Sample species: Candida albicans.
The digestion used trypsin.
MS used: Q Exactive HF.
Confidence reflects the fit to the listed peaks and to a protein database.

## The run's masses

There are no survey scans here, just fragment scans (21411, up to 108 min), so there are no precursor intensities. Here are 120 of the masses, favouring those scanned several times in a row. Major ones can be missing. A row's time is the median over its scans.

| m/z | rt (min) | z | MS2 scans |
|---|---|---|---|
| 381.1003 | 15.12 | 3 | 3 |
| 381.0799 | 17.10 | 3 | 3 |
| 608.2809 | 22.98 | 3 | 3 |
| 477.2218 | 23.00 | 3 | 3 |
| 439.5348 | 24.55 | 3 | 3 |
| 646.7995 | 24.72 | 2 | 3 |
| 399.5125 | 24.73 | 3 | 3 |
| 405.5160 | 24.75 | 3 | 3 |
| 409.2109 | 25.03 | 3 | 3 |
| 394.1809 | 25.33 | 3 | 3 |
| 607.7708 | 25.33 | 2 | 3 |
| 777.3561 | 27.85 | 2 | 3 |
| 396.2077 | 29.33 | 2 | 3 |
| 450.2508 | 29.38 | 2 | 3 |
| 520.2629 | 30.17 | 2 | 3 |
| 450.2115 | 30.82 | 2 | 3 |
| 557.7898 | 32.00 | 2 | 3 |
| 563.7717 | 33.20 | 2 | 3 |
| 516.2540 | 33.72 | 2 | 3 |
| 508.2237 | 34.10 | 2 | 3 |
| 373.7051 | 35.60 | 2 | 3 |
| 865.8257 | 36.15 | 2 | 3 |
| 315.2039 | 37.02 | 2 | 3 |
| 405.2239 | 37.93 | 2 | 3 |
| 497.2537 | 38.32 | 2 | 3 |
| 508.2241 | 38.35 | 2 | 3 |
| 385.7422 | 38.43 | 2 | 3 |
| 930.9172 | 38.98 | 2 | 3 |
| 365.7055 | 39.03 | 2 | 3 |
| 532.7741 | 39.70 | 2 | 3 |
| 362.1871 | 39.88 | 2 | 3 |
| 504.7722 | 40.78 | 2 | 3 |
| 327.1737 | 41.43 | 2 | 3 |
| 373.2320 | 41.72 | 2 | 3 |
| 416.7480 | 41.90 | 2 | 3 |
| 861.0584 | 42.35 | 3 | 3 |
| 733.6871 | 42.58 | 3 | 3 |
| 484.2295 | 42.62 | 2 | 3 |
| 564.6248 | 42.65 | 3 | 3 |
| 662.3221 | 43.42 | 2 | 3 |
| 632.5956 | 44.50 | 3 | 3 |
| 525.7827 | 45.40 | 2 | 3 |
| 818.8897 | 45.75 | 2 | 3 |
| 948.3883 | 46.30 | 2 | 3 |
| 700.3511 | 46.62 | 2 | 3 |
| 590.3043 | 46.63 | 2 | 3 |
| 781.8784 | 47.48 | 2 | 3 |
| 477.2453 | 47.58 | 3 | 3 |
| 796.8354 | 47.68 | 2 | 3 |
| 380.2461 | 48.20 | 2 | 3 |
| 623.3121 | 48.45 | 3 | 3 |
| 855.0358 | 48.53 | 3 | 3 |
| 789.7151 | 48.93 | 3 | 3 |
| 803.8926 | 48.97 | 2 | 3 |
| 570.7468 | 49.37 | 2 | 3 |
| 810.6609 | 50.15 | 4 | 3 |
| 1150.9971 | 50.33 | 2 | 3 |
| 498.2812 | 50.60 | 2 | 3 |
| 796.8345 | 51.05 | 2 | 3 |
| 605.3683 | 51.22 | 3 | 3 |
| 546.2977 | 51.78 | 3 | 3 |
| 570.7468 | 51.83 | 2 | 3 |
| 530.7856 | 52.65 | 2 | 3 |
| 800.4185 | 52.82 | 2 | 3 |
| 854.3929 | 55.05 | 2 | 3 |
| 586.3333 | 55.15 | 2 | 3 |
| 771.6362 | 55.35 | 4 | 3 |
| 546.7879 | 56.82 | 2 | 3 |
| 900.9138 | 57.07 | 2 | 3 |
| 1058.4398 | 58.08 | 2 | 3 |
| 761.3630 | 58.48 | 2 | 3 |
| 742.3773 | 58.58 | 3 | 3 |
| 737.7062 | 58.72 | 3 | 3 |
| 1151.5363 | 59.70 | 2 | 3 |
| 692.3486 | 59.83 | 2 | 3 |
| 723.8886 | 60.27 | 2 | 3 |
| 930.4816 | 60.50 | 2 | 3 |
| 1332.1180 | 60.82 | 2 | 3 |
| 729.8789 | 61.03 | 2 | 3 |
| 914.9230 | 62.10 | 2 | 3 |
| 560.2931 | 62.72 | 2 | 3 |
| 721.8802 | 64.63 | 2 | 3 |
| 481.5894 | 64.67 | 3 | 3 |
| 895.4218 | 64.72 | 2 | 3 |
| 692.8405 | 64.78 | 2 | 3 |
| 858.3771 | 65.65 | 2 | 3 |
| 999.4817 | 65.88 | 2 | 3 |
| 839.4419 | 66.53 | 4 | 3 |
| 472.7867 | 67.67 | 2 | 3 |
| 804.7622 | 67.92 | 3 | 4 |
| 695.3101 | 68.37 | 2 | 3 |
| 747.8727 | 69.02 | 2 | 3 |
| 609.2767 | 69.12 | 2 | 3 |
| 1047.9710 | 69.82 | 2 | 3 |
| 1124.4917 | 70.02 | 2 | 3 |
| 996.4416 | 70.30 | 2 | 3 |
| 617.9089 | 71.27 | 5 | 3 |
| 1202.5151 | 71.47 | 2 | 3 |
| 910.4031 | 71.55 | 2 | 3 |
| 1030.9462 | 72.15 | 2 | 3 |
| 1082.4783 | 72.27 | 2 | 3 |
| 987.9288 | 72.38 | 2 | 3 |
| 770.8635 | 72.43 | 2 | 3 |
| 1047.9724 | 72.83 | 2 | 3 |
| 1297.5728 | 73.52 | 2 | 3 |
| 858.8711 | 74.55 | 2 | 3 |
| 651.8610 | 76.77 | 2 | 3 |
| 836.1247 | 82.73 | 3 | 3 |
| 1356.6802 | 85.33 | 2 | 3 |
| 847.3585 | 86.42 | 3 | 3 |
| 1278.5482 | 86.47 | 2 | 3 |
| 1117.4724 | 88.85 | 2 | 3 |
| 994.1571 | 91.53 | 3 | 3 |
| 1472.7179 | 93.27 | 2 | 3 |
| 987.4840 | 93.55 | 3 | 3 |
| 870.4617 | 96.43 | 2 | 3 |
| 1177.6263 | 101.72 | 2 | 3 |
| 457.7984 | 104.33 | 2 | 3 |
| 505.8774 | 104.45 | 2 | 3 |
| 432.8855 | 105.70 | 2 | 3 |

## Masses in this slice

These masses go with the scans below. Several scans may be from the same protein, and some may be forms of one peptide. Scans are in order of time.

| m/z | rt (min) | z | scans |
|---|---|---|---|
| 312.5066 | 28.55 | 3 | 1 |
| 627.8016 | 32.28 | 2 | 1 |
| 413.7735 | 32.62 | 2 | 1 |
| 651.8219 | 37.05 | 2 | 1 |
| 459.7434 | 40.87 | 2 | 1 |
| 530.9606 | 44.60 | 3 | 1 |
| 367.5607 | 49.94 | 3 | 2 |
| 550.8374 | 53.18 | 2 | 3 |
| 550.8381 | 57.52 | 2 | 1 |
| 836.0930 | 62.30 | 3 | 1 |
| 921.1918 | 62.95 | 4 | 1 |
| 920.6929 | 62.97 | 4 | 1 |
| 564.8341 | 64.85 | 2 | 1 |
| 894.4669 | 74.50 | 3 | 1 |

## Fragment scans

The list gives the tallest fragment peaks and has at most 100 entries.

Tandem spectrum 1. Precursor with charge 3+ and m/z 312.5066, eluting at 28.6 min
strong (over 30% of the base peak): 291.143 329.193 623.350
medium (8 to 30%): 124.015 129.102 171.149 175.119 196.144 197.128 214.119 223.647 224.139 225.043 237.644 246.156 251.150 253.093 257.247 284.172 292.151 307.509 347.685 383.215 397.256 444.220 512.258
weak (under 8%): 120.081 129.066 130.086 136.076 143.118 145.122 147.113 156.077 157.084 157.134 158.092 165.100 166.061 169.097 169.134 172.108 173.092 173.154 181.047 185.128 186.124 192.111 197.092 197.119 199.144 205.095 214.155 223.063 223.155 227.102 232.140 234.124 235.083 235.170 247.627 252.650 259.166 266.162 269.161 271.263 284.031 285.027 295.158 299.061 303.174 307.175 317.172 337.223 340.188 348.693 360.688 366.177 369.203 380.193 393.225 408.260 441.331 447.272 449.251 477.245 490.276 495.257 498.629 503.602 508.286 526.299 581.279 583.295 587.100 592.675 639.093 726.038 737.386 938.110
Peptide call: QIIHDPGR
Probability: 99%
Protein: Large ribosomal subunit protein uL2 (RPL2, A0A1D8PF08)
Fragment assignments:
158.09: y1-NH3
165.10: y3++
175.12: y1
214.16: a2
224.14: b2-H2O
232.14: y2
237.64: b4-H2O++
291.14: y5++
295.16: b5-H2O++
329.19: y3
337.22: b3-H2O
347.69: y6++
366.18: internal IHD
444.22: y4
581.28: y5

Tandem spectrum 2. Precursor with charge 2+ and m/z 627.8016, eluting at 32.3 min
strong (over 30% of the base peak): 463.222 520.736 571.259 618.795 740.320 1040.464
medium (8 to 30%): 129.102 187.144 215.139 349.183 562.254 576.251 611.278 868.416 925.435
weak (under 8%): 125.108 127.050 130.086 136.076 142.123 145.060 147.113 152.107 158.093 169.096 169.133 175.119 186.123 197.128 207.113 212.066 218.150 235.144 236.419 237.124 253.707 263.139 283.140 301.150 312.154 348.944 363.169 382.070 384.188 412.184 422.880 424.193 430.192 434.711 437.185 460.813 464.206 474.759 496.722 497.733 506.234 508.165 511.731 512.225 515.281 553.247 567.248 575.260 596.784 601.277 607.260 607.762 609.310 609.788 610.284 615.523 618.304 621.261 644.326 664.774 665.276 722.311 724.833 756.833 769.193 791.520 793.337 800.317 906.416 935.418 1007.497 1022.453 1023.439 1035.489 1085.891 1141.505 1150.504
Peptide call: LTN[Deamidated]GKEFDSSR
Probability: 99%
Protein: FK506-binding protein 1 (RBP1, P28870)
Fragment assignments:
158.09: y1-NH3
175.12: y1
186.12: internal GK
187.14: a2
197.13: b2-H2O
215.14: b2
301.15: internal N[Deamidated]GK
312.15: b3-H2O
349.18: y3
430.19: internal N[Deamidated]GKE
434.71: y7++
463.22: y8++
464.21: y4
511.73: y9-H2O++
512.23: y9-NH3++
515.28: b5
520.74: y9++
562.25: y10-H2O++
571.26: y10++
611.28: y5
618.80: precursor-H2O++
644.33: b6
722.31: y6-H2O
740.32: y6
868.42: y7
906.42: b8
925.44: y8
1022.45: y9-H2O
1023.44: y9-NH3
1040.46: y9
1141.51: y10

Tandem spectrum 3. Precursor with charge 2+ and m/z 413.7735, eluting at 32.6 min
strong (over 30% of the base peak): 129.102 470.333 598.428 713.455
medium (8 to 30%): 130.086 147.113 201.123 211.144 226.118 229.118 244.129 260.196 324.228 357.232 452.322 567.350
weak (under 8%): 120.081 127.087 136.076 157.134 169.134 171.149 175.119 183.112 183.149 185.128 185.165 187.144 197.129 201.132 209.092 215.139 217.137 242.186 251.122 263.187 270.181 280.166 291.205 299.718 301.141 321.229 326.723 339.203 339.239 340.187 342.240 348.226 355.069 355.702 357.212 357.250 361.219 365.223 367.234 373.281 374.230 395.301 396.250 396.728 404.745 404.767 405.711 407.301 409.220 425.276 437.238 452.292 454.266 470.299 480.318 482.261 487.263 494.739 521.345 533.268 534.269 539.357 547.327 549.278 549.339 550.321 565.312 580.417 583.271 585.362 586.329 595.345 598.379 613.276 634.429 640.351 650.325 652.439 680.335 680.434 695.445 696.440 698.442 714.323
Peptide call: IDKPLLK
Probability: 99%
Protein: Large ribosomal subunit protein uL2 (RPL2, A0A1D8PF08)
Fragment assignments:
129.10: y1-H2O
130.09: y1-NH3
147.11: y1
183.15: internal PL-CO
201.12: a2
211.14: internal PL
229.12: b2
242.19: y2-H2O
244.13: internal DK
260.20: y2
291.21: y5-NH3++
299.72: y5++
324.23: internal PLL
339.20: b3-H2O
339.24: internal KPL
340.19: b3-NH3
348.23: y6-H2O++
357.21: b3
357.23: y6++
373.28: y3
404.77: precursor-H2O++
437.24: b4-NH3
452.32: y4-H2O
454.27: b4
470.33: y4
539.36: a5
549.34: b5-H2O
550.32: b5-NH3
567.35: b5
598.43: y5
652.44: a6
680.43: b6
695.45: y6-H2O
713.46: y6

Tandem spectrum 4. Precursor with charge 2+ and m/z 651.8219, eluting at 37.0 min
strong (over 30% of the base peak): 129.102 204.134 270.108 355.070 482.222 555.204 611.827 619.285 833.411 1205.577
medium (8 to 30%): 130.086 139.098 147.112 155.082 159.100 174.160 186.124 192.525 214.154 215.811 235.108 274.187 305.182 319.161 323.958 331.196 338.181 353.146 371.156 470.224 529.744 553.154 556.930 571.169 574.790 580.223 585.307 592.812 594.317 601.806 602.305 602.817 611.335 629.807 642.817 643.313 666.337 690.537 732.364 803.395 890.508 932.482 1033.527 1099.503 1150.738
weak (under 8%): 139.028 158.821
Peptide call: PGDTVTIHYDGK
Probability: 99%
Protein: FK506-binding protein 1 (RBP1, P28870)
Fragment assignments:
129.10: y1-H2O
130.09: y1-NH3
147.11: y1
155.08: b2
186.12: y2-H2O
204.13: y2
270.11: b3
319.16: y3
353.15: b4-H2O
371.16: b4
470.22: b5
482.22: y4
619.29: y5
642.82: precursor-H2O++
732.36: y6
833.41: y7
932.48: y8
1033.53: y9
1099.50: b10
1205.58: y11

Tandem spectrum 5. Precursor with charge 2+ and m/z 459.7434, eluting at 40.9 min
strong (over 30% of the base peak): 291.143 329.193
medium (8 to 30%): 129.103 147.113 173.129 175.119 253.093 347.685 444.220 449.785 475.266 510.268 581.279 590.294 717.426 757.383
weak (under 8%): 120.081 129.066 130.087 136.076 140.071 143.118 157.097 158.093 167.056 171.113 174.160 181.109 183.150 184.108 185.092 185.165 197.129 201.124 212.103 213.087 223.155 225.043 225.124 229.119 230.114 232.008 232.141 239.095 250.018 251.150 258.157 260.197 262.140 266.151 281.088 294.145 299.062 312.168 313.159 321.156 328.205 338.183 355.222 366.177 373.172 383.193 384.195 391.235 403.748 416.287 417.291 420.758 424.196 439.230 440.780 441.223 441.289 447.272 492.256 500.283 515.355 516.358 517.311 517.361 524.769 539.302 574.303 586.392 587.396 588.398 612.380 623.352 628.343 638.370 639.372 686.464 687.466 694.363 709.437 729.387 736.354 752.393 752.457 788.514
Against scan 1, the neutral mass is about 17.03 Da lighter. Recurring here: that scan's y1, y2, y3, y4, y5, y5++ and y6++.
Peptide call: [Gln->pyro-Glu]-QIIHDPGR
Probability: 99%
Protein: Large ribosomal subunit protein uL2 (RPL2, A0A1D8PF08)
Fragment assignments:
158.09: y1-NH3
175.12: y1
185.09: internal DP-CO
197.13: a2
213.09: internal DP
223.16: internal IH-CO
225.12: b2
232.14: y2
251.15: internal IH
253.09: internal HD
291.14: y5++
312.17: y3-NH3
329.19: y3
347.69: y6++
366.18: internal IHD
444.22: y4
447.27: a4
475.27: b4
581.28: y5
590.29: b5
694.36: y6
Probably mixed in: TRLEQEIATYR/3 at m/z 460.58, with b2 258.16, y2 338.18, y3 439.23, b4 500.28, y4 510.27, y5 623.35, b5 628.34, y6 752.39, b6 757.38

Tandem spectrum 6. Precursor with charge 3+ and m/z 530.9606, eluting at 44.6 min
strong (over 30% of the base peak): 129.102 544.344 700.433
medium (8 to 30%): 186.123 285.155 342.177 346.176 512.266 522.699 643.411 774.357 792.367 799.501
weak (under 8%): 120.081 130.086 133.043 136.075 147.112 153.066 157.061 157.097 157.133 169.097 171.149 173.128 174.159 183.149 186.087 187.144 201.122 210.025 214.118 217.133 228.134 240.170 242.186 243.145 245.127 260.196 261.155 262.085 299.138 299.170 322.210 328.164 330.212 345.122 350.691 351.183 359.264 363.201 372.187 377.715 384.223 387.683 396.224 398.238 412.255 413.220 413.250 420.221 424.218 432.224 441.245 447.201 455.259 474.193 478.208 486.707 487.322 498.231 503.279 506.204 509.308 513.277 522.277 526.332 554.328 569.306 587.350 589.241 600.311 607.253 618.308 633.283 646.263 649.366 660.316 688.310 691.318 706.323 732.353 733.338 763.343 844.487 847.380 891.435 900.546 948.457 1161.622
Peptide call: GKPFTC[Carbamidomethyl]TVGVGQVIK
Probability: 99%
Protein: FK506-binding protein 1 (RBP1, P28870)
Fragment assignments:
120.08: immonium F
129.10: y1-H2O
130.09: y1-NH3
133.04: immonium C(cam)
147.11: y1
157.10: internal VG
169.10: b2-NH3
173.13: internal TV-CO
186.09: internal GQ
186.12: b2
201.12: internal TV
214.12: internal GVG
217.13: internal PF-CO
228.13: internal QV
242.19: y2-H2O
245.13: internal PF
260.20: y2
262.09: internal TC[Carbamidomethyl]
285.16: internal VGQ
322.21: y6++
328.16: internal PFT-H2O
342.18: internal GVGQ
346.18: internal PFT
359.26: y3
384.22: internal VGQV
387.68: b7-H2O++
398.24: internal GQVI
413.22: b4-NH3
487.32: y4
506.20: internal PFTC[Carbamidomethyl]
513.28: b5-H2O
522.28: y10-NH3++
544.34: y5
607.25: internal PFTC[Carbamidomethyl]T
643.41: y6
691.32: b6
700.43: y7
706.32: internal PFTC[Carbamidomethyl]TV
774.36: b7-H2O
792.37: b7
799.50: y8
891.44: b8
900.55: y9
948.46: b9
1161.62: y11

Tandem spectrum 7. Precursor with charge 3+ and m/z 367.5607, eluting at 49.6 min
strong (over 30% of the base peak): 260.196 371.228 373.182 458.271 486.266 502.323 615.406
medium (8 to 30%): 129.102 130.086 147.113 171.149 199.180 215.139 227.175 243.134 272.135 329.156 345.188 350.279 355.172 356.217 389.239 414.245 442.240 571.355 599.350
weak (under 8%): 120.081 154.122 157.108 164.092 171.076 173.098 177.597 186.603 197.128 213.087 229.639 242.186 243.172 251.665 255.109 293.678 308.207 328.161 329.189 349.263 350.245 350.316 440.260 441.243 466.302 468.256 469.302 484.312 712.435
Peptide call: KLDEILELK
Probability: 90%
Protein: Protein PDC2 (PDC2, O60035)
Fragment assignments:
129.10: y1-H2O
130.09: y1-NH3
147.11: y1
242.19: b2
243.17: y2-NH3
251.67: y4++
260.20: y2
308.21: y5++
356.22: internal EIL
371.23: y3-H2O
389.24: y3
469.30: internal ILEL
484.31: y4-H2O
502.32: y4
615.41: y5

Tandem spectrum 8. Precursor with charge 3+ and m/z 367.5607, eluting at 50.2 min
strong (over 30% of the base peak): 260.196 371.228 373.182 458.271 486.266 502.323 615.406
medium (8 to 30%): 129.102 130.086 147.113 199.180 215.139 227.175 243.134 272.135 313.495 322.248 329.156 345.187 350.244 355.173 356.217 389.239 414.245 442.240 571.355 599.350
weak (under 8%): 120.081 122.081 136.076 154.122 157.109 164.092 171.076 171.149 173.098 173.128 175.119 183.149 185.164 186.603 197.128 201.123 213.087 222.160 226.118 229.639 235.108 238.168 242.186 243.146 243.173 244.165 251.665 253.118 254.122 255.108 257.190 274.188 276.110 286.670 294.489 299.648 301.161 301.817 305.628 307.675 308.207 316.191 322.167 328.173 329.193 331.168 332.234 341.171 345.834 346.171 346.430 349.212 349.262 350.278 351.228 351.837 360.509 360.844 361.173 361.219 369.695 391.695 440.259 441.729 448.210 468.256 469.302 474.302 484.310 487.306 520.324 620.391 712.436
Same precursor as scan 7. Recurring here: that scan's b2, y1, y2, y3, y4, y4++, y5 and y5++.
Peptide call: KLDEILELK
Probability: 90%
Protein: Protein PDC2 (PDC2, O60035)
Fragment assignments:
129.10: y1-H2O
130.09: y1-NH3
147.11: y1
242.19: b2
243.17: y2-NH3
251.67: y4++
260.20: y2
308.21: y5++
356.22: internal EIL
371.23: y3-H2O
389.24: y3
469.30: internal ILEL
484.31: y4-H2O
502.32: y4
615.41: y5

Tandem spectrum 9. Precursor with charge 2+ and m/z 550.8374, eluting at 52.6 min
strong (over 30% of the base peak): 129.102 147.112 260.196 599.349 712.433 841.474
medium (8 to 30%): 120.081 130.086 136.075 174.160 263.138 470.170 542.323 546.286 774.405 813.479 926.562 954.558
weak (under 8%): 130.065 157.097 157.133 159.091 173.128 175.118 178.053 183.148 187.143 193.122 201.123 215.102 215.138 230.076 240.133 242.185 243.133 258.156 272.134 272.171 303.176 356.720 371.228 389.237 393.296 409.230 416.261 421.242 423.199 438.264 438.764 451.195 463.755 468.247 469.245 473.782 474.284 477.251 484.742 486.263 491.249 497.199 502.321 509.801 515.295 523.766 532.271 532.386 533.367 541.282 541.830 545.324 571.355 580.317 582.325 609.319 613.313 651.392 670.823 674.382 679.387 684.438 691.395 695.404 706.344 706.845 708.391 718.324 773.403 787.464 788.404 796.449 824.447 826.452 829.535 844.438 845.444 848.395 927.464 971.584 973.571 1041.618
The same neutral mass as scan 7, at another charge, but 3 min later. Recurring here: scan 7's b2, y1, y2, y3 and y4.
Peptide call: KLDEILELK
Probability: 90%
Protein: Protein PDC2 (PDC2, O60035)
Fragment assignments:
129.10: y1-H2O
130.09: y1-NH3
147.11: y1
242.19: b2
260.20: y2
356.72: b6++
371.23: y3-H2O
389.24: y3
421.24: b7++
468.25: b4-H2O
486.26: b4
502.32: y4
541.83: precursor-H2O++
542.32: precursor-NH3++
582.33: b5-NH3
599.35: b5
684.44: a6
695.40: b6-NH3
712.43: b6
813.48: a7
824.45: b7-NH3
841.47: b7
926.56: a8
954.56: b8

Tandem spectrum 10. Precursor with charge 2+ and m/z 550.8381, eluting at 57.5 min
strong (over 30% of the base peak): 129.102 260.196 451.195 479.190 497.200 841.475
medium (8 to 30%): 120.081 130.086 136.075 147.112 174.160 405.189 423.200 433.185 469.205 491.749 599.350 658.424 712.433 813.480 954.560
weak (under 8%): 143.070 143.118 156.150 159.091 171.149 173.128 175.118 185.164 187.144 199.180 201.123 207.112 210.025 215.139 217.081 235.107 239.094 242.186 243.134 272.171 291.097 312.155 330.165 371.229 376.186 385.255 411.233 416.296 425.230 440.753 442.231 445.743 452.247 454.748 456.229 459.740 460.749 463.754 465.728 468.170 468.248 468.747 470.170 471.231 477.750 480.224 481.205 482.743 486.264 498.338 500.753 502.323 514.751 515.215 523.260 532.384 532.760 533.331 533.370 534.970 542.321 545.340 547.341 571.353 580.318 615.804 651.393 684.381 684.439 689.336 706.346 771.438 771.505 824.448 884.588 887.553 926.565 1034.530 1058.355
Same neutral mass as scan 7, at another charge, but 8 min later. Shared peaks include scan 7's b2, y1, y2 and y4.
Peptide call: KLDEILELK
Probability: 90%
Protein: Protein PDC2 (PDC2, O60035)
Fragment assignments:
129.10: y1-H2O
130.09: y1-NH3
147.11: y1
242.19: b2
260.20: y2
371.23: y3-H2O
468.25: b4-H2O
486.26: b4
502.32: y4
542.32: precursor-NH3++
571.35: a5
599.35: b5
684.44: a6
712.43: b6
813.48: a7
824.45: b7-NH3
841.48: b7
926.57: a8
954.56: b8

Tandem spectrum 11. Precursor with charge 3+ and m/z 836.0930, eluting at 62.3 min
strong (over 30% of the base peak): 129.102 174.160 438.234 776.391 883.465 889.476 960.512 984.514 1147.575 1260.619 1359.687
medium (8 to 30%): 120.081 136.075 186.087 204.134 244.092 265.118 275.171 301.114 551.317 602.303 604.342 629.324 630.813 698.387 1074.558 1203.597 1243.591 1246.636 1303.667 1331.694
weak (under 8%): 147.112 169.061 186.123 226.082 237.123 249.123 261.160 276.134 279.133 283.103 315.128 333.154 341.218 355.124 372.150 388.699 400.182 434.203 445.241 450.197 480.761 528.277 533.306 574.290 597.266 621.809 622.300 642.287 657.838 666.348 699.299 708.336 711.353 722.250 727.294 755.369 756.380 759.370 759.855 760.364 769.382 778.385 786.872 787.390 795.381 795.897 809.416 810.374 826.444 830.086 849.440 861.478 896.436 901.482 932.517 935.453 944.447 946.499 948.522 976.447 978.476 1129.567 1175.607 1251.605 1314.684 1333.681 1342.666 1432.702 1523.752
Peptide call: LREETFIANEGVYTGQFIYAGK
Probability: 99%
Protein: Large ribosomal subunit protein uL2 (RPL2, A0A1D8PF08)
Fragment assignments:
120.08: immonium F
129.10: y1-H2O
136.08: immonium Y
147.11: y1
186.09: internal AN
186.12: y2-H2O
204.13: y2
226.08: internal NE-H2O
237.12: internal YT-CO
244.09: internal NE
249.12: internal TF
261.16: internal FI
265.12: internal YT
275.17: y3
276.13: internal QF
283.10: internal NEG-H2O
301.11: internal NEG
315.13: internal ANE
333.15: internal GQF
372.15: internal ANEG
388.70: b6++
400.18: internal NEGV
434.20: internal TGQF
438.23: y4
445.24: b7++
450.20: internal YTGQ
480.76: b8++
528.28: b4
551.32: y5
574.29: y10++
602.30: b10++
621.81: b11-H2O++
622.30: b11-NH3++
629.32: b5
630.81: b11++
698.39: y6
759.37: b6-NH3
776.39: b6
809.42: y7-NH3
826.44: y7
830.09: precursor-H2O+++
861.48: a7
883.47: y8
889.48: b7
896.44: b16-NH3++
932.52: a8
960.51: b8
978.48: b17++
984.51: y9
1074.56: b9
1129.57: y10-H2O
1147.58: y10
1175.61: a10
1203.60: b10
1243.59: b11-NH3
1246.64: y11
1260.62: b11
1303.67: y12
1331.69: a12
1342.67: b12-NH3
1359.69: b12
1432.70: y13

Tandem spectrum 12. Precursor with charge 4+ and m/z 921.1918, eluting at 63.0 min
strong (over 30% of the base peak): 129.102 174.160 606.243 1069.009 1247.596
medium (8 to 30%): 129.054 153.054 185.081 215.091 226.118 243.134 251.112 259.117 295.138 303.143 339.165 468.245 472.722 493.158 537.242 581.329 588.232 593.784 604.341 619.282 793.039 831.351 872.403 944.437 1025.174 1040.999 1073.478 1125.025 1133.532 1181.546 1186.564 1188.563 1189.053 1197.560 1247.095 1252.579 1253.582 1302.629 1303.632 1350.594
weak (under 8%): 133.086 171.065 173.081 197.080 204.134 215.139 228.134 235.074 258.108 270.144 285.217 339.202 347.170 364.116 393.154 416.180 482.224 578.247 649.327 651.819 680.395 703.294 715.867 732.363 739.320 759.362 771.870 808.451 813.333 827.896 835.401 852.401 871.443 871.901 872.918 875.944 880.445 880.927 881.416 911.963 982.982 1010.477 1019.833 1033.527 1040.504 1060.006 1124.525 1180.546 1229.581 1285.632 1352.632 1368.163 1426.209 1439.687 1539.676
Peptide call: M[Oxidation]SEELPQIEIVQEGDNTTFAKPGDTVTIHYDGK selected as M+3
Probability: 99%
Protein: FK506-binding protein 1 (RBP1, P28870)
Fragment assignments:
129.10: y1-H2O
204.13: y2
235.07: b2
339.20: internal LPQ
364.12: b3
468.25: internal ELPQ
482.22: y4
493.16: b4
578.25: a5
581.33: internal PQIEI
588.23: b5-H2O
606.24: b5
619.28: y5
651.82: y12++
680.40: internal PQIEIV
703.29: b6
715.87: y13++
732.36: y6
831.35: b7
880.45: b8-CH4SO
944.44: b8
982.98: y18++
1025.17: y28+++
1033.53: y9
1040.50: y19++
1041.00: y19++ M+1
1060.01: y20-H2O++
1069.01: y20++
1073.48: b9
1124.53: y21-H2O++
1125.03: y21-NH3++
1133.53: y21++
1180.55: b21-NH3++
1186.56: b10
1189.05: b21++
1197.56: y22++
1247.10: y23++
1247.60: y23++ M+1
1285.63: b11
1302.63: y12
1303.63: y24++
1368.16: y25++

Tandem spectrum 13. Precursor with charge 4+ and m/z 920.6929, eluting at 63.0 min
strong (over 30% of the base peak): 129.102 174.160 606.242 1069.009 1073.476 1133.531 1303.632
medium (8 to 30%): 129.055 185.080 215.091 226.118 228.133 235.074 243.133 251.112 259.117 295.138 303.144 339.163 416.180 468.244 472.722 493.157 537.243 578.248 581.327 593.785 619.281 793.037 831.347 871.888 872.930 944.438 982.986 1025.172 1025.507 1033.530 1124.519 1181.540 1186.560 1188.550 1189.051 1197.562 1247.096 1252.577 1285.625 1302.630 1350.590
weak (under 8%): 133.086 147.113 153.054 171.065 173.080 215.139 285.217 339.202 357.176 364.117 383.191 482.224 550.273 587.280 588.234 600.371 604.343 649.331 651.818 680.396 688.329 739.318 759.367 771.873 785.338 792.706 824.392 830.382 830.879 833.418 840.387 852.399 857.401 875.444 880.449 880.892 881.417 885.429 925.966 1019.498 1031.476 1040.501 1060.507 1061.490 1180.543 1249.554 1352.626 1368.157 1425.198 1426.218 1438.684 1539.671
Peptide call: M[Oxidation]SEELPQIEIVQEGDNTTFAKPGDTVTIHYDGK selected as M+1
Probability: 99%
Protein: FK506-binding protein 1 (RBP1, P28870)
Fragment assignments:
129.10: y1-H2O
147.11: y1
215.14: internal TI
226.12: internal PQ
228.13: internal VQ
235.07: b2
243.13: internal EL
339.16: internal VQE-H2O
339.20: internal LPQ
357.18: internal VQE
364.12: b3
468.24: internal ELPQ
482.22: y4
493.16: b4
578.25: a5
581.33: internal PQIEI
588.23: b5-H2O
606.24: b5
619.28: y5
651.82: y12++
680.40: internal PQIEIV
831.35: b7
833.42: y7
875.44: y16++
925.97: y17++
944.44: b8
982.99: y18++
1025.17: y28+++
1025.51: y28+++ M+1
1033.53: y9
1040.50: y19++
1060.51: y20-NH3++
1069.01: y20++
1073.48: b9
1124.52: y21-H2O++
1133.53: y21++
1180.54: b21-NH3++
1186.56: b10
1188.55: y11-NH3
1189.05: b21++
1197.56: y22++
1247.10: y23++
1285.63: b11
1302.63: y12
1303.63: y24++
1368.16: y25++

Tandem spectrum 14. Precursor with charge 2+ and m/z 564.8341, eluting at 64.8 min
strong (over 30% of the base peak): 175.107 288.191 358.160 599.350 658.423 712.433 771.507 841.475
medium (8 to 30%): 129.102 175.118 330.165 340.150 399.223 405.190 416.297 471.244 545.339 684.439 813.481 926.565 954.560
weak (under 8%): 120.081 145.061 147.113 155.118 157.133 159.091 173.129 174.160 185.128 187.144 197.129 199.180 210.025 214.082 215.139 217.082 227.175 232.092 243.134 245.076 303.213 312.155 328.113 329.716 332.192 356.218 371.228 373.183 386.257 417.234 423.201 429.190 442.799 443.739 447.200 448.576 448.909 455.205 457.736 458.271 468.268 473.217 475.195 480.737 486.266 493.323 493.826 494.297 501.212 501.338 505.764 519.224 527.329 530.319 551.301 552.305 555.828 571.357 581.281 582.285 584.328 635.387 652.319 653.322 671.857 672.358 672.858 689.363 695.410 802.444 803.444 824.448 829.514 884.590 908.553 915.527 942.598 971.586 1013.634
Peptide call: LDEILELKR
Probability: 90%
Protein: Protein PDC2 (PDC2, O60035)
Fragment assignments:
175.12: y1
303.21: y2
329.72: y5++
330.17: a3
340.15: b3-H2O
356.22: internal EIL
358.16: b3
371.23: internal ELK
386.26: y6++
416.30: y3
471.24: b4
527.33: y4-H2O
545.34: y4
555.83: precursor-H2O++
584.33: b5
658.42: y5
771.51: y6

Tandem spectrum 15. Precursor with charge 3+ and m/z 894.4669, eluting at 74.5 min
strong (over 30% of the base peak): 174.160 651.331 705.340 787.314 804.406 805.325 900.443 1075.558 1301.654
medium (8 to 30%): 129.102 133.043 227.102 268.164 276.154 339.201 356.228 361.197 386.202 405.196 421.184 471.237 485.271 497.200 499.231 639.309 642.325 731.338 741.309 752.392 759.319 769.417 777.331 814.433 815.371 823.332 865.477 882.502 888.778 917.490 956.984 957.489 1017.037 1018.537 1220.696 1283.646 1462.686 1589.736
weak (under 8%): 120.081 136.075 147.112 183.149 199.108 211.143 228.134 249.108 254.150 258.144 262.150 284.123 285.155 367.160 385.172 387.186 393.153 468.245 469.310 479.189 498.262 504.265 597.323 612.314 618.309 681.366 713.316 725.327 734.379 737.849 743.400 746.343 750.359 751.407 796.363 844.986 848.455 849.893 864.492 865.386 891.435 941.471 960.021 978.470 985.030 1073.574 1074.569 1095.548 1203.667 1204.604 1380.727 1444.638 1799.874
Peptide call: ASLNVGNILPLGAC[Carbamidomethyl]PEGTIVSNVEEK
Probability: 99%
Protein: Large ribosomal subunit protein uL2 (RPL2, A0A1D8PF08)
Fragment assignments:
129.10: y1-H2O
133.04: immonium C(cam)
147.11: y1
183.15: internal LP-CO
199.11: internal PE-CO
211.14: internal LP
227.10: internal PE
228.13: internal LN
254.15: b3-H2O
258.14: y2-H2O
268.16: internal PLG
276.15: y2
284.12: internal PEG
285.16: internal GNI
339.20: internal PLGA
385.17: internal PEGT
386.20: b4
387.19: y3-H2O
405.20: y3
468.25: b5-NH3
485.27: b5
499.23: internal PLGAC[Carbamidomethyl]
504.27: y4
597.32: internal PEGTIV
618.31: y5
639.31: b7-NH3
642.33: y12-H2O++
651.33: y12++
705.34: y6
751.41: b8-H2O
752.39: b8-NH3
769.42: b8
804.41: y7
864.49: b9-H2O
865.48: b9-NH3
882.50: b9
891.44: y17-H2O++
900.44: y17++
917.49: y8
956.98: y18++
957.49: y18++ M+1
1018.54: y9
1075.56: y10
1203.67: b13-NH3
1204.60: y11
1220.70: b13
1283.65: y12-H2O
1301.65: y12
1380.73: b14
1589.74: y15
1799.87: y17

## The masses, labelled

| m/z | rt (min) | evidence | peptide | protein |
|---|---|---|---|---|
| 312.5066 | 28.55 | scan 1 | QIIHDPGR | RPL2 |
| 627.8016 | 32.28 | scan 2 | LTN[Deamidated]GKEFDSSR | RBP1 |
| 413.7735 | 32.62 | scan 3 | IDKPLLK | RPL2 |
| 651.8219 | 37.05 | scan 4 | PGDTVTIHYDGK | RBP1 |
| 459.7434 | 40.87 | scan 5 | [Gln->pyro-Glu]-QIIHDPGR | RPL2 |
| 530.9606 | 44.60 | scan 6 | GKPFTC[Carbamidomethyl]TVGVGQVIK | RBP1 |
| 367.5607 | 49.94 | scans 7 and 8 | KLDEILELK | PDC2 |
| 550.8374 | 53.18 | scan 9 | KLDEILELK | PDC2 |
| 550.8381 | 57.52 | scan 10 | KLDEILELK | PDC2 |
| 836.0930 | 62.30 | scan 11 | LREETFIANEGVYTGQFIYAGK | RPL2 |
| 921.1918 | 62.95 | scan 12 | M[Oxidation]SEELPQIEIVQEGDNTTFAKPGDTVTIHYDGK selected as M+3 | RBP1 |
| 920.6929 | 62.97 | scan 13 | M[Oxidation]SEELPQIEIVQEGDNTTFAKPGDTVTIHYDGK selected as M+1 | RBP1 |
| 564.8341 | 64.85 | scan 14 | LDEILELKR | PDC2 |
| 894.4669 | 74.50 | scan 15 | ASLNVGNILPLGAC[Carbamidomethyl]PEGTIVSNVEEK | RPL2 |

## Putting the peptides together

- Scans 1, 3, 5, 11 and 15: 4 peptides of Large ribosomal subunit protein uL2 (RPL2, A0A1D8PF08). These scans cover residues 47-54, 71-92, 94-119 and 175-181 of its 254 residues.
- Scans 2, 4, 6, 12 and 13: 4 peptides of FK506-binding protein 1 (RBP1, P28870). These scans cover residues 1-44 and 47-61 of its 124 residues.
- Scans 7, 8, 9, 10 and 14: 2 peptides of Protein PDC2 (PDC2, O60035). These scans cover residues 157-166 of its 836 residues.